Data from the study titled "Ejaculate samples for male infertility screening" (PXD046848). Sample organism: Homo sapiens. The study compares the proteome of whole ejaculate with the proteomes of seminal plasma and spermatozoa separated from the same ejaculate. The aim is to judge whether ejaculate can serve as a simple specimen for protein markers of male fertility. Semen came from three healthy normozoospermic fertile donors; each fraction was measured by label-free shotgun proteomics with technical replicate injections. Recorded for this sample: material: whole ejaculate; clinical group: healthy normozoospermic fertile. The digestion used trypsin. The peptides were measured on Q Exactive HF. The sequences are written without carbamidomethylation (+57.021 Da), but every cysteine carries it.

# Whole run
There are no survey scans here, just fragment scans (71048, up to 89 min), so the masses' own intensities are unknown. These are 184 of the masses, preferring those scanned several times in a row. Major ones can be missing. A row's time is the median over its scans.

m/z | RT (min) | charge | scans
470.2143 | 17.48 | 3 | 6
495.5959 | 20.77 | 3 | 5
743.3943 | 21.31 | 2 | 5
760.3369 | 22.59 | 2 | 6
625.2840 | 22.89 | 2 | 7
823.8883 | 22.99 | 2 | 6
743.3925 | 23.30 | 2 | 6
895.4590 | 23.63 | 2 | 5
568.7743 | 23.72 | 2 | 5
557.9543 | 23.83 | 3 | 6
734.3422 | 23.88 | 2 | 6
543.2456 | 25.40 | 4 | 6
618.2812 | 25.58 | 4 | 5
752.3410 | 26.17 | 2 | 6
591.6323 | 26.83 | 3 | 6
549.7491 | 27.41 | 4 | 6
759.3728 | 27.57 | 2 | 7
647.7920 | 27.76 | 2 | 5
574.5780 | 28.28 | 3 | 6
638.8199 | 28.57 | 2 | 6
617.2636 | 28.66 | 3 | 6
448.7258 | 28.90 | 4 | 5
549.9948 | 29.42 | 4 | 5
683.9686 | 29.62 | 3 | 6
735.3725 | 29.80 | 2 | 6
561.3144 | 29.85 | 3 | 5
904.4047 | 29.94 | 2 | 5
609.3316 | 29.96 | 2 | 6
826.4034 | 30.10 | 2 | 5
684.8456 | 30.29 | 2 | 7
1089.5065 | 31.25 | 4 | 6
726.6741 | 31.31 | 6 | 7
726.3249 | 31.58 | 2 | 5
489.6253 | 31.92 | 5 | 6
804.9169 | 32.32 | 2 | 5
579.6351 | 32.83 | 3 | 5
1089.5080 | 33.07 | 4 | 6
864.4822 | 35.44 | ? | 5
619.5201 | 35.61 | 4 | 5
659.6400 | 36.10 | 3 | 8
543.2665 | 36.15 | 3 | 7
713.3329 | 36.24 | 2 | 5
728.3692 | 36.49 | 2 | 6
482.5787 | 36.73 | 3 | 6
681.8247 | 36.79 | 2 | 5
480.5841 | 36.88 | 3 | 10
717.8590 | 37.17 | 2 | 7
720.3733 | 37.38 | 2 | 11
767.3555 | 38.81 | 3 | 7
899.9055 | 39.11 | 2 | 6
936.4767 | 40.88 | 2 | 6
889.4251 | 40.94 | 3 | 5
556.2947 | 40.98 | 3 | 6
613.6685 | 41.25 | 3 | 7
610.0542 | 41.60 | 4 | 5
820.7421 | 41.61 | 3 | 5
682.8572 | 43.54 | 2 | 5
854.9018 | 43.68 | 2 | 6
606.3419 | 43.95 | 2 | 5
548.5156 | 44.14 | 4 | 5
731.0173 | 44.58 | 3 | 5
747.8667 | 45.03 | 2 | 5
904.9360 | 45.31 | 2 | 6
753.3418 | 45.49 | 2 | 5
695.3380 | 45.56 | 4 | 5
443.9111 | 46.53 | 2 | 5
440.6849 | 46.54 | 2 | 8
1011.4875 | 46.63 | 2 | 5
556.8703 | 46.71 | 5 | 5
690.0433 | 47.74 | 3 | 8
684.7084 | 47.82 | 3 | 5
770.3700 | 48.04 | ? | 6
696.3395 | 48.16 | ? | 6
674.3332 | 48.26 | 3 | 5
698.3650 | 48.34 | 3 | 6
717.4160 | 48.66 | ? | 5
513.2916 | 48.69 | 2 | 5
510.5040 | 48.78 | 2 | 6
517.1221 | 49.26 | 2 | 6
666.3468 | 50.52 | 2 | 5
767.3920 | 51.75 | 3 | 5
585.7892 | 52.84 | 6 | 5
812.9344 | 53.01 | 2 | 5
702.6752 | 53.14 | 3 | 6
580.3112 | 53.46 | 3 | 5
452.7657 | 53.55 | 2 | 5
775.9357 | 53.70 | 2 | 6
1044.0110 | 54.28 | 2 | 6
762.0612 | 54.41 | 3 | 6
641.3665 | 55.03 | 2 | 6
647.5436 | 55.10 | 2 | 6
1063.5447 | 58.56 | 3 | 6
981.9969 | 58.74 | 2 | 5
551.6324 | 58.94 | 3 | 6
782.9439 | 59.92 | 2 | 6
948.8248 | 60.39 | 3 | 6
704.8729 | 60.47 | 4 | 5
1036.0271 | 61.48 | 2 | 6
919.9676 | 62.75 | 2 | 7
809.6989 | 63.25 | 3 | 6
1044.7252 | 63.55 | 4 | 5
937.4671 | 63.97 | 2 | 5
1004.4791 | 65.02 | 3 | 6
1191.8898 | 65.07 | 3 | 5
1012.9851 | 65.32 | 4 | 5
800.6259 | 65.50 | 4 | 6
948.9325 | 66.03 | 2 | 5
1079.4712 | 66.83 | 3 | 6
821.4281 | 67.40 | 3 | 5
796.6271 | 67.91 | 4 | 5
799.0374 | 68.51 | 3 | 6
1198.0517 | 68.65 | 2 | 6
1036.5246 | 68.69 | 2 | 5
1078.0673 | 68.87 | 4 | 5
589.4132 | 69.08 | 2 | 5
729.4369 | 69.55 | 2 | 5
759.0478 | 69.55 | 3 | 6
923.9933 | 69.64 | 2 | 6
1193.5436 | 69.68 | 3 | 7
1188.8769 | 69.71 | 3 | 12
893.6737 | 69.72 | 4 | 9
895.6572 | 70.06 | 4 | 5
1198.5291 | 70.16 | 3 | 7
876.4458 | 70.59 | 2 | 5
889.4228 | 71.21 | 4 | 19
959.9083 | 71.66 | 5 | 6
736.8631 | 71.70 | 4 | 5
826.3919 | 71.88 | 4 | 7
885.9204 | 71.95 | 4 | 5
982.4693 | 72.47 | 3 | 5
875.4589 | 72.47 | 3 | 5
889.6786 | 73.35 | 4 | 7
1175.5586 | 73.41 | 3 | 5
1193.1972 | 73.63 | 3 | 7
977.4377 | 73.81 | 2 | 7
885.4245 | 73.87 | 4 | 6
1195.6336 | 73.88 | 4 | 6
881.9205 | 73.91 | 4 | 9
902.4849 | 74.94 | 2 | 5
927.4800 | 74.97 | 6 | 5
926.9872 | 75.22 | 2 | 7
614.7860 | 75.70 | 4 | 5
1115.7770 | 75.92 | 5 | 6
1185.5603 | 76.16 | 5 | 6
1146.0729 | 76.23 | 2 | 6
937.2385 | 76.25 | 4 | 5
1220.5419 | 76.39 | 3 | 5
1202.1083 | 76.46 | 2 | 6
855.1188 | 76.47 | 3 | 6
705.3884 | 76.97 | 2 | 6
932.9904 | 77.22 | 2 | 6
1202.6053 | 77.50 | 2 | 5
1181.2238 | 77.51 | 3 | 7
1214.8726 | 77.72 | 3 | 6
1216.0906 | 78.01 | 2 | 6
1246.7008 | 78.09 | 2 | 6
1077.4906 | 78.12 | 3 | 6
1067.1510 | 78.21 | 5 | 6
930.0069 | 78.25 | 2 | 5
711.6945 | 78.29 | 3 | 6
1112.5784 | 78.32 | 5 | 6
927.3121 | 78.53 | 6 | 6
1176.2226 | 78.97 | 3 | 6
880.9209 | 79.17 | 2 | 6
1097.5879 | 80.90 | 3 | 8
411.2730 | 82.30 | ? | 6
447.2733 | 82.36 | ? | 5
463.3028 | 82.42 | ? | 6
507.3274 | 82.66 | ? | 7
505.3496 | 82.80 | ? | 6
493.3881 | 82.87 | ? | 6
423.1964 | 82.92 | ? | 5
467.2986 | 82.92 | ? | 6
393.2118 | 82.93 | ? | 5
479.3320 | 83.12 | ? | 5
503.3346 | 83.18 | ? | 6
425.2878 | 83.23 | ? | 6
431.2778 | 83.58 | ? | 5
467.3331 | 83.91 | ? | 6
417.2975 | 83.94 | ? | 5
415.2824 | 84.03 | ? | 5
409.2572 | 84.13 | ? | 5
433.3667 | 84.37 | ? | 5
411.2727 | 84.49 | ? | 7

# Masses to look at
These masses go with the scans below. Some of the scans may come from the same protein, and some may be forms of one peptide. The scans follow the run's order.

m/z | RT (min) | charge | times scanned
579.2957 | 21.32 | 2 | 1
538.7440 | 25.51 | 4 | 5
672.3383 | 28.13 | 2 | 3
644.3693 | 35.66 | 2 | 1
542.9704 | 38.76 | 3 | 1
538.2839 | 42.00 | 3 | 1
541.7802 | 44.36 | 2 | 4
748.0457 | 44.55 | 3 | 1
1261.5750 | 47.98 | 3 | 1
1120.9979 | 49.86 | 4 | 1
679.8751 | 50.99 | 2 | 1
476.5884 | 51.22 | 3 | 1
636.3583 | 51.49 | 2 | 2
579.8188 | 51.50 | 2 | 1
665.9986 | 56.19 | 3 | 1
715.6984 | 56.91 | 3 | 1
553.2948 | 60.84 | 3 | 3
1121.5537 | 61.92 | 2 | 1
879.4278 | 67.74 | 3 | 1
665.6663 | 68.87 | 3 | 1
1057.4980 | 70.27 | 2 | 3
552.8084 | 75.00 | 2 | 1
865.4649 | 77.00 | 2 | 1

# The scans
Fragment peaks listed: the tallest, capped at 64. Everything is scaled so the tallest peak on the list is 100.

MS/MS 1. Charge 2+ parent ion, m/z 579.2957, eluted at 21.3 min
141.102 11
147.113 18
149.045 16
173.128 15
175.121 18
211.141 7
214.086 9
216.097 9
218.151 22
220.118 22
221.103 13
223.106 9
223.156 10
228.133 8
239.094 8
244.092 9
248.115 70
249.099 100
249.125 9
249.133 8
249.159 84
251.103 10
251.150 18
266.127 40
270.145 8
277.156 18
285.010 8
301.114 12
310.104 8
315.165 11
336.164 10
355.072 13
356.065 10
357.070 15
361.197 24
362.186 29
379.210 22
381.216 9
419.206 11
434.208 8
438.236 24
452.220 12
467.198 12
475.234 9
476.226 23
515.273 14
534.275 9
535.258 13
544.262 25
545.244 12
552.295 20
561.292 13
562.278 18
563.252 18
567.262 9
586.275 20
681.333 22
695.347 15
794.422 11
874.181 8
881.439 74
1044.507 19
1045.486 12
Interpretation: IYSLNEGYAK [99%]
Protein: Fructose-1,6-bisphosphatase isozyme 2 (FBP2, O00757)
Peak identities:
147.11,y1
218.15,y2
381.22,y3
438.24,y4
881.44,y8
1044.51,y9
277.16,b2
249.16,a2
301.11,int. NEG
315.17,int. SLN

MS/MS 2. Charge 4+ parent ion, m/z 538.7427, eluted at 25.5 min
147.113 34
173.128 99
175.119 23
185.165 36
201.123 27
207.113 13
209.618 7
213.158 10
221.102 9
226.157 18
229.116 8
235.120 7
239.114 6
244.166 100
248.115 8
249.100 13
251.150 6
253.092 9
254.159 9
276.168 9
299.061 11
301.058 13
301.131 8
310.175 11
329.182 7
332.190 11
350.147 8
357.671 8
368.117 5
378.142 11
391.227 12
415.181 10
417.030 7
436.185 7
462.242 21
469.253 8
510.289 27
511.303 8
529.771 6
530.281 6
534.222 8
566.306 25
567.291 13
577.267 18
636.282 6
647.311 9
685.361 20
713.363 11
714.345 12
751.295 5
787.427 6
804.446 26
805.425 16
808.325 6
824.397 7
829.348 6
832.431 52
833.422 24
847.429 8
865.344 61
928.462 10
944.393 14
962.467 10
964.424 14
Interpretation: CWTHMLDNGSAVSTNMTPK selected as M+2 [30%] or CWTHMLDN[Deamidated]GSAVSTNMTPK selected as M+1 [10%] or anything else [60%]
The 1 Da shift has two readings: isotope or deamidation.
Protein: Solute carrier family 22 member 11 (SLC22A11, Q9NSA0), if the peptide is right
Peak identities, assuming the first:
147.11,y1
244.17,y2
829.35,b6
415.18,b6^2
226.16,y2-18

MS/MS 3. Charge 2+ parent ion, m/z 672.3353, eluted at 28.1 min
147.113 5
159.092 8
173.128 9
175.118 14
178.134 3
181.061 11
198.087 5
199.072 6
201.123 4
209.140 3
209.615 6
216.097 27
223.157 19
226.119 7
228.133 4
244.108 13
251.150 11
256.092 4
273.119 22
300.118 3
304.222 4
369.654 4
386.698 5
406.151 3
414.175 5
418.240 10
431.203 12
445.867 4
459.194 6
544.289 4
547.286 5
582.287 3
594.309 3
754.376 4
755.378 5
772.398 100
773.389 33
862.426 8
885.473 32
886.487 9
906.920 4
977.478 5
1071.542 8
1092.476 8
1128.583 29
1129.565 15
Interpretation: SQGWLPQEGSVR [99%]
Protein: Protein SPATA31F3 (SPATA31F3, A6NFA0)
Peak identities:
175.12,y1
418.24,y4
547.29,y5
772.40,y7
386.70,y7^2
885.47,y8
1071.54,y9
1128.58,y10
216.10,b2
273.12,b3
459.19,b4
754.38,y7-18
198.09,b2-18
199.07,b2-17
256.09,b3-17
431.20,a4
226.12,int. PQ
244.11,int. GW
159.09,immonium W

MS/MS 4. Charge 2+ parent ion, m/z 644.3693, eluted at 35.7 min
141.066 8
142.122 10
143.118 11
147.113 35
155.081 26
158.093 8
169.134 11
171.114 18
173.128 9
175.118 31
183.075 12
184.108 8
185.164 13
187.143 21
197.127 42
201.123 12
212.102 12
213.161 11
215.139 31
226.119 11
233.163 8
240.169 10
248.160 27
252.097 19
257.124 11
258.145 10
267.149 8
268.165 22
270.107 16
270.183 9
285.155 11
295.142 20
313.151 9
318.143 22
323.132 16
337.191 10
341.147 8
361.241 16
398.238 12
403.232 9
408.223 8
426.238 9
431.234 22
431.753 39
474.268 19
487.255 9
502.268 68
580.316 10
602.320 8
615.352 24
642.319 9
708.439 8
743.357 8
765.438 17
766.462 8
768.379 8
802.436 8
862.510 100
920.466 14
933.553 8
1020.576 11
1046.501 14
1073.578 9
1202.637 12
Interpretation: LTAS[Dehydrated]APGYLAITK [45%] or LT[Dehydrated]ASAPGYLAITK [30%] or anything else [25%]
Localization is not certain.
Protein: Carboxypeptidase E (CPE, P16870), if the peptide is right
Peak identities, assuming the first:
147.11,y1
248.16,y2
361.24,y3
708.44,y6
765.44,y7
862.51,y8
431.75,y8^2
933.55,y9
1073.58,y11
215.14,b2
426.24,b5
580.32,b7
197.13,b2-18
268.17,b3-18
337.19,b4-18
408.22,b5-18
187.14,a2
398.24,a5
212.10,int. AS[Dehydrated]A
226.12,int. APG
295.14,int. S[Dehydrated]APG
313.15,int. TAS[Dehydrated]A
318.14,int. PGY
502.27,int. PGYLA
615.35,int. PGYLAI

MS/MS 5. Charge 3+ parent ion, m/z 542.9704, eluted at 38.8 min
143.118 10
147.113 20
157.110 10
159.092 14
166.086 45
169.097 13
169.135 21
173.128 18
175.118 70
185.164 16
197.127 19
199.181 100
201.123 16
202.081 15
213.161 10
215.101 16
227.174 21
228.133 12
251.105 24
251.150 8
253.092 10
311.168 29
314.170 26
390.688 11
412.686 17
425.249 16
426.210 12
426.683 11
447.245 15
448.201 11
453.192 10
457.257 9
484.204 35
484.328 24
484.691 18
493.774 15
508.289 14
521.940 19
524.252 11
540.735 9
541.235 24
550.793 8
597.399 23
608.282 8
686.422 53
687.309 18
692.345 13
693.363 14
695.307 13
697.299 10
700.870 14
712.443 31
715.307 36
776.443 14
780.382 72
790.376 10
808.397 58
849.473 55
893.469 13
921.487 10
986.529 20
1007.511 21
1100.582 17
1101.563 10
Interpretation: LINSVNHYGLLIDR [90%]
Protein: Cytosolic 5'-nucleotidase 1B (NT5C1B, Q96P26)
Peak identities:
175.12,y1
686.42,y6
849.47,y7
425.25,y7^2
986.53,y8
493.77,y8^2
1100.58,y9
550.79,y9^2
700.87,y12^2
227.17,b2
157.11,y1-18
692.35,y12-17^2
199.18,a2

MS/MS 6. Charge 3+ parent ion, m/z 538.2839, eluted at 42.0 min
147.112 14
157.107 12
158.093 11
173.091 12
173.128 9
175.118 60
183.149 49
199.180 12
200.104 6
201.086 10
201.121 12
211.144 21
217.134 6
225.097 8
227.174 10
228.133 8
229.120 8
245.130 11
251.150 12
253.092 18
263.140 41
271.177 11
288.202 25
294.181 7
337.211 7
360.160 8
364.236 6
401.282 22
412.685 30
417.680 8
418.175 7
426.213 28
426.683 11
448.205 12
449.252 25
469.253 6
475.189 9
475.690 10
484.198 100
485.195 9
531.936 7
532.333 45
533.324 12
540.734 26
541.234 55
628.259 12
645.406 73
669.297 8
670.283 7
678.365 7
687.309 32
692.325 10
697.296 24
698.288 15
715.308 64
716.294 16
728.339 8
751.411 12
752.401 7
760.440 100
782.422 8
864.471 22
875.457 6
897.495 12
Interpretation: no reliable match

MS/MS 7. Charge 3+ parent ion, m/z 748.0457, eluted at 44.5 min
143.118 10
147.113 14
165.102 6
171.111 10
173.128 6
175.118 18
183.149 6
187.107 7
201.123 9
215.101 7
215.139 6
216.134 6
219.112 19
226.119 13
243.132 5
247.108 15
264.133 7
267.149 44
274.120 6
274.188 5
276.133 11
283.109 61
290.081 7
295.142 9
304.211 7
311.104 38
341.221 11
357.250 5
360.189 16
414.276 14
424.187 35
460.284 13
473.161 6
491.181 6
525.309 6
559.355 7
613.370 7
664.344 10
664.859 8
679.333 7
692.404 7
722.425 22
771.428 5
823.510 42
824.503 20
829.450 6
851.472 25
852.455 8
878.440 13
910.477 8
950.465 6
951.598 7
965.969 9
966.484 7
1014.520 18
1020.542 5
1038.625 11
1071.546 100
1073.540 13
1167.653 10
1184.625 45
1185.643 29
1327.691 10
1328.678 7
Interpretation: FFQYDTLCESKPLAQGPLK [99%]
Protein: Cytosolic 5'-nucleotidase 1B (NT5C1B, Q96P26)
Peak identities:
147.11,y1
357.25,y3
414.28,y4
613.37,y6
823.51,y8
951.60,y9
1038.63,y10
1167.65,y11
1327.69,y12
664.34,y12^2
771.43,y14^2
910.48,y16^2
295.14,b2
525.31,y5-17
965.97,y17-17^2
267.15,a2

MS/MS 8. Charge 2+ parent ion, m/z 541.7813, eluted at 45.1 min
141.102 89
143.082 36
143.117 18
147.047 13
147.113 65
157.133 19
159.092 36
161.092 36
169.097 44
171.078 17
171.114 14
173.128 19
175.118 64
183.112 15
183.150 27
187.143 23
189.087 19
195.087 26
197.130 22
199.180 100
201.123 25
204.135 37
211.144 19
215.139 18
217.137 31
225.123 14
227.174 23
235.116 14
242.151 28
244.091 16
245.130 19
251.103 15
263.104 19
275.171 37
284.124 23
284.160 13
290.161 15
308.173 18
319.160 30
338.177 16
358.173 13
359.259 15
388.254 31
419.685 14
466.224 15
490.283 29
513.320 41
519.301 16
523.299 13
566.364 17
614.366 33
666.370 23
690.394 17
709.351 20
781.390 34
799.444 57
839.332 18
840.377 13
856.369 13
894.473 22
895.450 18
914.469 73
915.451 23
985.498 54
Interpretation: STLDFMLGAK [99%]
Protein: Spermine synthase (SMS, P52788)
Peak identities:
147.11,y1
275.17,y3
388.25,y4
519.30,y5
666.37,y6
781.39,y7
894.47,y8
189.09,b2
201.12,y2-17
171.08,b2-18
284.16,b3-18
161.09,a2

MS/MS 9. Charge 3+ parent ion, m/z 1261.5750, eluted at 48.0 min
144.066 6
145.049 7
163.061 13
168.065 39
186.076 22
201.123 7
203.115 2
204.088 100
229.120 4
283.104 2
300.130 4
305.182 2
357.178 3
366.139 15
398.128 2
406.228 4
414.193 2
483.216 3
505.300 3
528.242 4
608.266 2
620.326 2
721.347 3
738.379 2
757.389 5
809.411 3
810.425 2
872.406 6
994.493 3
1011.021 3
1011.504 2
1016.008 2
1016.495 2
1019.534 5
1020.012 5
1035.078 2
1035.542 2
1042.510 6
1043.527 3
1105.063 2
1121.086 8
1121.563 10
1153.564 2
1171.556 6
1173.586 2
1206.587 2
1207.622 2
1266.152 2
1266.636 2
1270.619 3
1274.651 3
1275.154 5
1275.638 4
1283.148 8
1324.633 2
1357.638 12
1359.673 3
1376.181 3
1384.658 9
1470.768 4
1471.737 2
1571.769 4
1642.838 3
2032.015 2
Interpretation: DLQGNPIAN[Glycan:HexNAc2Hex5]ATISVEGIDHDVTSAK selected as M+1 [90%]
Protein: Carboxypeptidase E (CPE, P16870)
Peak identities:
305.18,y3
406.23,y4
505.30,y5
620.33,y6
757.39,y7
872.41,y8
1042.51,y10
1171.56,y11
1270.62,y12
1357.64,y13
1470.77,y14
1571.77,y15
1642.84,y16
1019.53,y20^2
1105.06,y22^2
229.12,b2
357.18,b3
414.19,b4
528.24,b5
738.38,b7
809.41,b8
994.49,b10
1153.56,y11-18
1011.02,y20-17^2
608.27,b6-17
721.35,b7-17
201.12,a2
144.07,ox HexNAc fragment
168.07,ox HexNAc-2H2O
186.08,ox HexNAc-H2O
204.09,ox HexNAc
366.14,ox HexHexNAc
1283.15,Y0^2
1384.66,Y1^2
300.13,int. QGN

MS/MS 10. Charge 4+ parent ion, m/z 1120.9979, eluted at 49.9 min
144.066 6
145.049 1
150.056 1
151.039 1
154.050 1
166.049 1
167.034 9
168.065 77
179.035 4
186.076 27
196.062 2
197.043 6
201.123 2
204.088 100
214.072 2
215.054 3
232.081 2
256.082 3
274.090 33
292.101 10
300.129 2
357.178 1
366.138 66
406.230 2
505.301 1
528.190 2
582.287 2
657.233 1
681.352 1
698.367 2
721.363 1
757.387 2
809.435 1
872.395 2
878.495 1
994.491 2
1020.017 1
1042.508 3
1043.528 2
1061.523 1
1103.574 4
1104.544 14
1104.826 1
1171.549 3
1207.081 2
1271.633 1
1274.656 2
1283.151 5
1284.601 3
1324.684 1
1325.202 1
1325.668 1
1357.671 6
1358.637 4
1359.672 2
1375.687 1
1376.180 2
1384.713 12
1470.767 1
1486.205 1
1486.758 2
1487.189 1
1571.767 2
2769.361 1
Interpretation: DLQGNPIAN[Glycan:HexNAc4Hex5NeuAc1]ATISVEGIDHDVTSAK selected as M+2 [90%]
Protein: Carboxypeptidase E (CPE, P16870)
Peak identities:
406.23,y4
505.30,y5
757.39,y7
872.40,y8
1042.51,y10
1171.55,y11
1357.67,y13
1470.77,y14
1571.77,y15
357.18,b3
994.49,b10
721.36,b7-17
201.12,a2
144.07,ox HexNAc fragment
168.07,ox HexNAc-2H2O
186.08,ox HexNAc-H2O
204.09,ox HexNAc
274.09,ox NeuAc-H2O
292.10,ox NeuAc
366.14,ox HexHexNAc
528.19,ox Hex2HexNAc
657.23,ox HexHexNAcNeuAc
1283.15,Y0^2
1486.21,Y2^2
300.13,int. QGN

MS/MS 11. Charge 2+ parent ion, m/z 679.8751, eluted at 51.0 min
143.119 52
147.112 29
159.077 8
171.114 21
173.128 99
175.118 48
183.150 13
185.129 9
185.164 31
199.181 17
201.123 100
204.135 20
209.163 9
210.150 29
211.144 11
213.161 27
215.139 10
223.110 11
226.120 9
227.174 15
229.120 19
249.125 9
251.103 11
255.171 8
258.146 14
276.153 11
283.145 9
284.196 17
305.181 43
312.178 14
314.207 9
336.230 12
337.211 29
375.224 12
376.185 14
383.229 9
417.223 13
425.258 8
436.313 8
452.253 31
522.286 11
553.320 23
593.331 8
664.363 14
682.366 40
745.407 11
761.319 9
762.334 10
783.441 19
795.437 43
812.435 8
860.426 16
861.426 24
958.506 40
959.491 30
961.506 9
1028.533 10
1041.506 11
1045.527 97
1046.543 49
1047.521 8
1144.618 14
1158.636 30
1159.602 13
Interpretation: SLISYLEQIHR [99%]
Protein: Carboxypeptidase E (CPE, P16870)
Peak identities:
175.12,y1
312.18,y2
425.26,y3
553.32,y4
682.37,y5
795.44,y6
958.51,y7
1045.53,y8
1158.64,y9
201.12,b2
314.21,b3
664.36,y5-18
1028.53,y8-17
383.23,b4-18
173.13,a2
199.18,int. LI-28
227.17,int. LI
251.10,int. SY

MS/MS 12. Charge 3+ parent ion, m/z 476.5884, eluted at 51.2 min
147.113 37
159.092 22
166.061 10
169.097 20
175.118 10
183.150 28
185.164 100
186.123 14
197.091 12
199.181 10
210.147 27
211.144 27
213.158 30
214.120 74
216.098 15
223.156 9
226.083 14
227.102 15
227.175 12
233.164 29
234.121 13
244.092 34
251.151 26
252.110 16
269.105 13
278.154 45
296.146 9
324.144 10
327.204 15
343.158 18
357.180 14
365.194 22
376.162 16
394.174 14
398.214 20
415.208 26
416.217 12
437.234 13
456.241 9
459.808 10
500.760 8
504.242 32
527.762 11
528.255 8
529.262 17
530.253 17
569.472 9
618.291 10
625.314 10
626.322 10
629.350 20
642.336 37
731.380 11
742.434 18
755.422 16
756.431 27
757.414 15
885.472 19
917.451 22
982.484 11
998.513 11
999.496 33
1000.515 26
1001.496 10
Interpretation: LFLHWINPEMK [99%]
Protein: Protein SPATA31F3 (SPATA31F3, A6NFA0)
Peak identities:
147.11,y1
278.15,y2
504.24,y4
618.29,y5
731.38,y6
917.45,y7
527.76,y8^2
357.18,y6-18^2
233.16,a2
159.09,immonium W

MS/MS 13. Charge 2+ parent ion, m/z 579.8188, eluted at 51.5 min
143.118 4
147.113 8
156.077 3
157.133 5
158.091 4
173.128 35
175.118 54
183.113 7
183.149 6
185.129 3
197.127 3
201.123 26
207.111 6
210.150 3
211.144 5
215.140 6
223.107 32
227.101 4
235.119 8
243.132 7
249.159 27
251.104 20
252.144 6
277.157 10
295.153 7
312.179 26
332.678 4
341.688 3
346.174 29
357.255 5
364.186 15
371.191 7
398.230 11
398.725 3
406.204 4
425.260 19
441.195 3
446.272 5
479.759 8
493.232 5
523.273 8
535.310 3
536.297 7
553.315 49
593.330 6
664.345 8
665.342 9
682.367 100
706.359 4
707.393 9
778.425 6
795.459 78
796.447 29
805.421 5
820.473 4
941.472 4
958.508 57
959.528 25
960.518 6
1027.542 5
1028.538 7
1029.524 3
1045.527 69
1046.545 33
Against scan 11, the neutral mass is about 200.11 Da lighter. Shared peaks include scan 11's y1, y2, y3, y4, y5, y7 and y8.
Interpretation: ISYLEQIHR [99%]
Protein: Carboxypeptidase E (CPE, P16870)
Peak identities:
175.12,y1
312.18,y2
425.26,y3
553.32,y4
682.37,y5
341.69,y5^2
795.46,y6
398.23,y6^2
958.51,y7
479.76,y7^2
1045.53,y8
523.27,y8^2
201.12,b2
364.19,b3
158.09,y1-17
295.15,y2-17
535.31,y4-18
536.30,y4-17
664.35,y5-18
665.34,y5-17
332.68,y5-18^2
778.43,y6-17
941.47,y7-17
1027.54,y8-18
183.11,b2-18
346.17,b3-18
173.13,a2
215.14,int. LE-28
223.11,int. SY-28
243.13,int. LE
249.16,int. YL-28
251.10,int. SY
277.16,int. YL
371.19,int. LEQ
493.23,int. SYLE

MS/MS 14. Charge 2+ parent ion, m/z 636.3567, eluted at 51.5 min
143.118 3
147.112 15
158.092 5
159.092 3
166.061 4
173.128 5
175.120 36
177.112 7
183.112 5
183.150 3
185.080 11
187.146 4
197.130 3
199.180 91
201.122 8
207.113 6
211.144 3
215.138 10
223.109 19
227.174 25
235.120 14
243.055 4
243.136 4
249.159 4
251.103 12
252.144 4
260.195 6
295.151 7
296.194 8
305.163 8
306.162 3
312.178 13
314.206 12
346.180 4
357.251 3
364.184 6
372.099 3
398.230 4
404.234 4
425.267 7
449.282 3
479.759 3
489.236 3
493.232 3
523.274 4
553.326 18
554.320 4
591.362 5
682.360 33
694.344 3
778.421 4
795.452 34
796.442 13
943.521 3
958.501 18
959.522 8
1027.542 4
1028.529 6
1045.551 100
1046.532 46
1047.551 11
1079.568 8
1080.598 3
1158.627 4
Relative to scan 11, the neutral mass is about 87.04 Da lighter. The peaks in common include scan 11's y1, y2, y3, y4, y5, y6, y7 and y9. Shifted by that mass: that scan's b3 to 227.17 (b2 here).
Interpretation: LISYLEQIHR [99%]
Protein: Carboxypeptidase E (CPE, P16870)
Peak identities:
175.12,y1
312.18,y2
425.27,y3
553.33,y4
682.36,y5
795.45,y6
398.23,y6^2
958.50,y7
479.76,y7^2
1045.55,y8
523.27,y8^2
1158.63,y9
227.17,b2
314.21,b3
158.09,y1-17
295.15,y2-17
778.42,y6-17
1027.54,y8-18
1028.53,y8-17
296.19,b3-18
943.52,b8-17
1079.57,b9-18
199.18,a2
173.13,int. IS-28
183.11,int. IS-18
201.12,int. IS
223.11,int. SY-28
251.10,int. SY
364.18,int. ISY
493.23,int. SYLE

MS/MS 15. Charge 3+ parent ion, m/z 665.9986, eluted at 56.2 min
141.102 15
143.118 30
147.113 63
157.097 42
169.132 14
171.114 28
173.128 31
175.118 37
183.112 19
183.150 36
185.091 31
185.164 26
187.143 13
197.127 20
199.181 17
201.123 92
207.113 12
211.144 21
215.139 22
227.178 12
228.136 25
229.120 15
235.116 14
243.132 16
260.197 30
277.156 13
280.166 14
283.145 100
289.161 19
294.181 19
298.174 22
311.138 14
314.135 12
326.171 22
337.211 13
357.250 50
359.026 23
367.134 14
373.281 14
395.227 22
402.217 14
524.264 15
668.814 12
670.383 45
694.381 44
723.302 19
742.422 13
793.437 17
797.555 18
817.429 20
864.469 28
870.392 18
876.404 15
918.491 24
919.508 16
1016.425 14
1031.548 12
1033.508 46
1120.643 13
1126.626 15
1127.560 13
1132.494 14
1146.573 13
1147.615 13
Interpretation: DLQDNHFYVAVGLETFK [99%]
Protein: Doublecortin domain-containing protein 2C (DCDC2C, A8MYV0)
Peak identities:
147.11,y1
294.18,y2
395.23,y3
524.26,y4
694.38,y6
793.44,y7
864.47,y8
1126.63,y10
229.12,b2
723.30,b6
1132.49,b9
277.16,y2-17
1016.43,b8-17
201.12,a2
367.13,int. DNH

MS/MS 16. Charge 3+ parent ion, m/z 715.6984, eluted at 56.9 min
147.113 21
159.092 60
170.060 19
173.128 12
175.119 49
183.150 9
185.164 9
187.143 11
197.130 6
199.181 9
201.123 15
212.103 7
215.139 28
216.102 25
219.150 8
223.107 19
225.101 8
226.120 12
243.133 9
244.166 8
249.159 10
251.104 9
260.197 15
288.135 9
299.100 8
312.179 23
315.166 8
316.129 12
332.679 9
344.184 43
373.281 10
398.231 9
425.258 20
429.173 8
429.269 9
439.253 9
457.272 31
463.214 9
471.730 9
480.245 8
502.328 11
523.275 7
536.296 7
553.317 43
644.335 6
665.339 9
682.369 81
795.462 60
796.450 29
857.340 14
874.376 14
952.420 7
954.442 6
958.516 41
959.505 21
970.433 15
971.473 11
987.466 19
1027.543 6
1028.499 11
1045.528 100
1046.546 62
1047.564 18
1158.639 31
Compared with scan 11, this peptide measures about 786.34 Da heavier. Shared peaks include that scan's y1, y2, y3, y4, y5, y7, y8 and y9. Shifted by that mass: that scan's b2 to 987.47 (b8 here).
Interpretation: WEDNKNSLISYLEQIHR [99%]
Protein: Carboxypeptidase E (CPE, P16870)
Peak identities:
175.12,y1
312.18,y2
425.26,y3
553.32,y4
682.37,y5
795.46,y6
398.23,y6^2
958.52,y7
1045.53,y8
523.28,y8^2
1158.64,y9
316.13,b2
874.38,b7
987.47,b8
536.30,y4-17
665.34,y5-17
332.68,y5-18^2
1027.54,y8-18
1028.50,y8-17
971.47,y16-17^2
857.34,b7-17
429.17,b7-17^2
970.43,b8-17
288.14,a2
173.13,int. SL-28
201.12,int. SL
215.14,int. LE-28
223.11,int. SY-28
243.13,int. LE
251.10,int. SY
315.17,int. NSL
159.09,immonium W

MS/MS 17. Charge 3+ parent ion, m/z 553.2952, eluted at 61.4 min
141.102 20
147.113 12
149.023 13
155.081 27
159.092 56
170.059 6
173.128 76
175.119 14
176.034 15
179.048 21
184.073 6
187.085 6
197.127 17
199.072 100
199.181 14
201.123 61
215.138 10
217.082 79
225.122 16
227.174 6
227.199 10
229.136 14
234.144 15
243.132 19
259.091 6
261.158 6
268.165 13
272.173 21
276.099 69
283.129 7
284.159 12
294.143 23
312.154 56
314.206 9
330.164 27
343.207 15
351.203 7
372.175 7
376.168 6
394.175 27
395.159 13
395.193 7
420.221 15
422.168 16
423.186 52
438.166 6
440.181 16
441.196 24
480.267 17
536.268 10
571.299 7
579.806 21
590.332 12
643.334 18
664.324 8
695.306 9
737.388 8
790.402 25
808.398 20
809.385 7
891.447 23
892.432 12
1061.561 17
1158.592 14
Interpretation: SLLWPGLTFYHAPR [90%]
Protein: Radial spoke head protein 9 homolog (RSPH9, Q9H1X1)
Peak identities:
175.12,y1
272.17,y2
343.21,y3
480.27,y4
643.33,y5
790.40,y6
891.45,y7
1061.56,y9
1158.59,y10
579.81,y10^2
201.12,b2
314.21,b3
571.30,y10-17^2
664.32,y11-17^2
173.13,a2
268.17,int. PGL
159.09,immonium W

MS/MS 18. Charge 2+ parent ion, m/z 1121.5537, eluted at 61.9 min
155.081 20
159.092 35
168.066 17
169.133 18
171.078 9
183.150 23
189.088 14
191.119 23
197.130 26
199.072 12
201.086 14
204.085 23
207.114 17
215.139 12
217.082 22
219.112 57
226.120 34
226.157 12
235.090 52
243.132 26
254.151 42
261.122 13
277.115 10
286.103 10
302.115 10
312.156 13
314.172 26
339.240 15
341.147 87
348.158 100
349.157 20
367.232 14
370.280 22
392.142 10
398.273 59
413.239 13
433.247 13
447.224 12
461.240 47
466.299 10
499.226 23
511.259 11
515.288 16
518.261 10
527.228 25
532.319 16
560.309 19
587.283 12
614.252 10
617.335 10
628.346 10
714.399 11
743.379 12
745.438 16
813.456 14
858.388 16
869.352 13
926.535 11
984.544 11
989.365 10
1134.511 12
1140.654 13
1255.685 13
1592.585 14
Interpretation: KVAVPYSPAAGVDFELESFSE [70%] or anything else [30%]
Protein: Carboxypeptidase E (CPE, P16870), if the peptide is right
Peak identities:
235.09,y2
398.27,b4
745.44,b7
984.54,b10
1140.65,b12
1255.69,b13
628.35,b13^2
217.08,y2-18

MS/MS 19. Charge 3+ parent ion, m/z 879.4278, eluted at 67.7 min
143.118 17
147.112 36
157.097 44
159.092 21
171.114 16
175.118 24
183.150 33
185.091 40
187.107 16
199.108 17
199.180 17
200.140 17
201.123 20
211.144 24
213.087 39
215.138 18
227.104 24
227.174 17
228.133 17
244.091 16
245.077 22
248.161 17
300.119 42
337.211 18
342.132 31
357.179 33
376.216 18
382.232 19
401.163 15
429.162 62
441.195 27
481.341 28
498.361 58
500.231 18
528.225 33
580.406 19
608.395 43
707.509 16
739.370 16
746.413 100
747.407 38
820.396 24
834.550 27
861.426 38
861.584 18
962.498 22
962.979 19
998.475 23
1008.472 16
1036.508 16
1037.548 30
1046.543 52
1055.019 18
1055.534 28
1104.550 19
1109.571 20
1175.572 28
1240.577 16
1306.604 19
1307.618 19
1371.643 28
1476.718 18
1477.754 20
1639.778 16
Interpretation: SPDEVLENIYGLMEGKDPATTGATK [99%]
Protein: Tubulin polymerization-promoting protein family member 2 (TPPP2, P59282)
Peak identities:
147.11,y1
248.16,y2
376.22,y4
746.41,y8
861.43,y9
1046.54,y11
1175.57,y12
1306.60,y13
1476.72,y15
1639.78,y16
820.40,y16^2
998.48,y19^2
1055.02,y20^2
1104.55,y21^2
185.09,b2
300.12,b3
429.16,b4
528.23,b5
157.10,a2
401.16,a4
500.23,a5
441.20,int. PDEV
1307.62,y13 13C

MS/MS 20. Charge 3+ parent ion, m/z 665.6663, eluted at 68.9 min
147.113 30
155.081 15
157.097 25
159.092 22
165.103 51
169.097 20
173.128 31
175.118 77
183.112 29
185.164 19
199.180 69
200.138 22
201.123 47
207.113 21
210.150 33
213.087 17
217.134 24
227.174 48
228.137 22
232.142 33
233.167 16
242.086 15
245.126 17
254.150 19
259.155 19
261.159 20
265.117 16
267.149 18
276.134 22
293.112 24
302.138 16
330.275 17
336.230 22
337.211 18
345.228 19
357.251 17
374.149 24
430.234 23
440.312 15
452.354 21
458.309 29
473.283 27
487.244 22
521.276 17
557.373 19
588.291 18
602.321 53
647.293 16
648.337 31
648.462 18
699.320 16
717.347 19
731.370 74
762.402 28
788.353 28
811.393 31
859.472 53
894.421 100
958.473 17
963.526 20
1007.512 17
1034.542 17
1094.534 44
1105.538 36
Interpretation: CVNLTEALSLYEEQLGR [99%]
Protein: Spermine synthase (SMS, P52788)
Peak identities:
175.12,y1
232.14,y2
345.23,y3
473.28,y4
602.32,y5
731.37,y6
894.42,y7
1007.51,y8
1094.53,y9
374.15,b3
588.29,b5
788.35,b7
699.32,b6-18

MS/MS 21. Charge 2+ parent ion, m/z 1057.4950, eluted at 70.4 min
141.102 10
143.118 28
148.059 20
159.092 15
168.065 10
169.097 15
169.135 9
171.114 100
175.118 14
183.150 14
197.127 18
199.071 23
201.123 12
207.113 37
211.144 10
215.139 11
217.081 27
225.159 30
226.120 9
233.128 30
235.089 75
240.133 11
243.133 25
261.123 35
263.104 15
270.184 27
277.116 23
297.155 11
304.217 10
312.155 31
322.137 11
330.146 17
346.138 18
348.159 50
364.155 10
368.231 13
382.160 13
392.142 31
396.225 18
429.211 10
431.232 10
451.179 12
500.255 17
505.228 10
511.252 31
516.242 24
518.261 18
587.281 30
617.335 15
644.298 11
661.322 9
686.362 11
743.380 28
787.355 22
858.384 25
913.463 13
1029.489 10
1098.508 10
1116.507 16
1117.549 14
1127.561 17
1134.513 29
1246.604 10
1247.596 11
Interpretation: VAVPYSPAAGVDFELESFSE [90%]
Protein: Carboxypeptidase E (CPE, P16870)
Peak identities:
148.06,y1
235.09,y2
382.16,y3
171.11,b2
270.18,b3
617.34,b6
913.46,b10
1127.56,b12
217.08,y2-18
364.16,y3-18
451.18,y4-18
143.12,a2
240.13,int. PAA
297.16,int. PAAG
322.14,int. SFS
392.14,int. DFE
396.23,int. PAAGV
505.23,int. DFEL
511.25,int. PAAGVD
516.24,int. PYSPA
587.28,int. PYSPAA

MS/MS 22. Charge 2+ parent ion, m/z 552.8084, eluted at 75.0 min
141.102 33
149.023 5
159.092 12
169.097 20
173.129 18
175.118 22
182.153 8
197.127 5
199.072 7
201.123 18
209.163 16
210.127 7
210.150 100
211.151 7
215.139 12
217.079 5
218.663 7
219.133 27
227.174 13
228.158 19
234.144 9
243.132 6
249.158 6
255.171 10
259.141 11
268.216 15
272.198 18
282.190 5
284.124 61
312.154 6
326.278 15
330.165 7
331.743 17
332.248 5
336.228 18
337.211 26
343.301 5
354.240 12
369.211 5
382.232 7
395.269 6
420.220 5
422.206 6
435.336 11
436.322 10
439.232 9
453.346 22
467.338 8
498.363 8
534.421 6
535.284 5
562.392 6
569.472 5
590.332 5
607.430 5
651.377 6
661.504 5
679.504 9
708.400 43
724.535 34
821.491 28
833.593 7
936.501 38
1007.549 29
Interpretation: PADLGVIYTR [99%]
Protein: Saccharopine dehydrogenase-like oxidoreductase (SCCPDH, Q8NBX0)
Peak identities:
175.12,y1
439.23,y3
651.38,y5
708.40,y6
821.49,y7
936.50,y8
1007.55,y9
169.10,b2
284.12,b3
259.14,y2-17
422.21,y3-17
535.28,b6-18
141.10,a2

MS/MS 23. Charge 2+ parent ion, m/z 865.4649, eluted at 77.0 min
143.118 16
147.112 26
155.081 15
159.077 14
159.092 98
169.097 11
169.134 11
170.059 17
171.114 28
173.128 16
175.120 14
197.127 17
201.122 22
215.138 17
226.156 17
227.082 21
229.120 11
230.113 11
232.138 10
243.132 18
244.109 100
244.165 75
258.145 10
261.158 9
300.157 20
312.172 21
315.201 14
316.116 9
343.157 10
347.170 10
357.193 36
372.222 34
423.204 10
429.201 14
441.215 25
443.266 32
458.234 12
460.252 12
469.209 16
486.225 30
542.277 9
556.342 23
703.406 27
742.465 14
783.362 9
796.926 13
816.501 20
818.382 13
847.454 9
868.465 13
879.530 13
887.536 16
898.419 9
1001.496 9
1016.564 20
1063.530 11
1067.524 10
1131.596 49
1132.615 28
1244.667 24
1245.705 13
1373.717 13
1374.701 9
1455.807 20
Interpretation: WGLEIDEALFLAGAPK [99%]
Protein: Cytosolic 5'-nucleotidase 1B (NT5C1B, Q96P26)
Peak identities:
147.11,y1
244.17,y2
315.20,y3
372.22,y4
443.27,y5
556.34,y6
703.41,y7
816.50,y8
887.54,y9
1016.56,y10
1131.60,y11
1244.67,y12
1373.72,y13
244.11,b2
357.19,b3
486.23,b4
226.16,y2-18
458.23,a4
143.12,int. GL-28
169.10,int. AP
171.11,int. GL
215.14,int. LE-28
243.13,int. LE
261.16,int. LF
159.09,immonium W

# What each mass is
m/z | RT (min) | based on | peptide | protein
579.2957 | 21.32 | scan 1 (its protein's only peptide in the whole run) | IYSLNEGYAK | FBP2 (rests on one peptide)
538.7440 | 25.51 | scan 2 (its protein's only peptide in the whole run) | CWTHMLDNGSAVSTNMTPK selected as M+2 (only a guess) | SLC22A11, if the peptide is right (rests on one peptide)
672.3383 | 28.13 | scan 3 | SQGWLPQEGSVR | SPATA31F3
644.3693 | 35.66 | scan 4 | LTAS[Dehydrated]APGYLAITK (only a guess) | CPE, if the peptide is right
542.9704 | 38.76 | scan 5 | LINSVNHYGLLIDR | NT5C1B
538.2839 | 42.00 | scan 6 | unassigned | -
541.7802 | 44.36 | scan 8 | STLDFMLGAK | SMS
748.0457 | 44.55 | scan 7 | FFQYDTLCESKPLAQGPLK | NT5C1B
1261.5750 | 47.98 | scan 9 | DLQGNPIAN[Glycan:HexNAc2Hex5]ATISVEGIDHDVTSAK selected as M+1 | CPE
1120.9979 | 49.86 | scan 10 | DLQGNPIAN[Glycan:HexNAc4Hex5NeuAc1]ATISVEGIDHDVTSAK selected as M+2 | CPE
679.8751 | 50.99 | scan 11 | SLISYLEQIHR | CPE
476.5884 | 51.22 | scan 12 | LFLHWINPEMK | SPATA31F3
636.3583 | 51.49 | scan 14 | LISYLEQIHR | CPE
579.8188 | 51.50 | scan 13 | ISYLEQIHR | CPE
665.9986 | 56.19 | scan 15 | DLQDNHFYVAVGLETFK | DCDC2C
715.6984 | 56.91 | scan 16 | WEDNKNSLISYLEQIHR | CPE
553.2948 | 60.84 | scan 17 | SLLWPGLTFYHAPR | RSPH9
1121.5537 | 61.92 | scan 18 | KVAVPYSPAAGVDFELESFSE (uncertain) | CPE, if the peptide is right
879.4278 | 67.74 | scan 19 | SPDEVLENIYGLMEGKDPATTGATK | TPPP2
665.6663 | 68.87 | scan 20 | CVNLTEALSLYEEQLGR | SMS
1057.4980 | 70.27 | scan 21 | VAVPYSPAAGVDFELESFSE | CPE
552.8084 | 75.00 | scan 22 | PADLGVIYTR | SCCPDH
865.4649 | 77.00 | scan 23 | WGLEIDEALFLAGAPK | NT5C1B

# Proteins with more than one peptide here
- Scans 3 and 12: 2 peptides of Protein SPATA31F3 (SPATA31F3, A6NFA0). These scans cover residues 84-95 and 261-271 of its 338 residues.
- Scans 5, 7 and 23: 3 peptides of Cytosolic 5'-nucleotidase 1B (NT5C1B, Q96P26). These scans cover residues 393-406, 489-507 and 555-570 of its 610 residues.
- Scans 8 and 20: 2 peptides of Spermine synthase (SMS, P52788). These scans cover residues 7-16 and 318-334 of its 366 residues.
- Scans 9, 10, 11, 13, 14, 16 and 21: 6 peptides of Carboxypeptidase E (CPE, P16870). These scans cover residues 358-374, 382-406 and 435-454 of its 476 residues. Scans 4 and 18 may belong here too.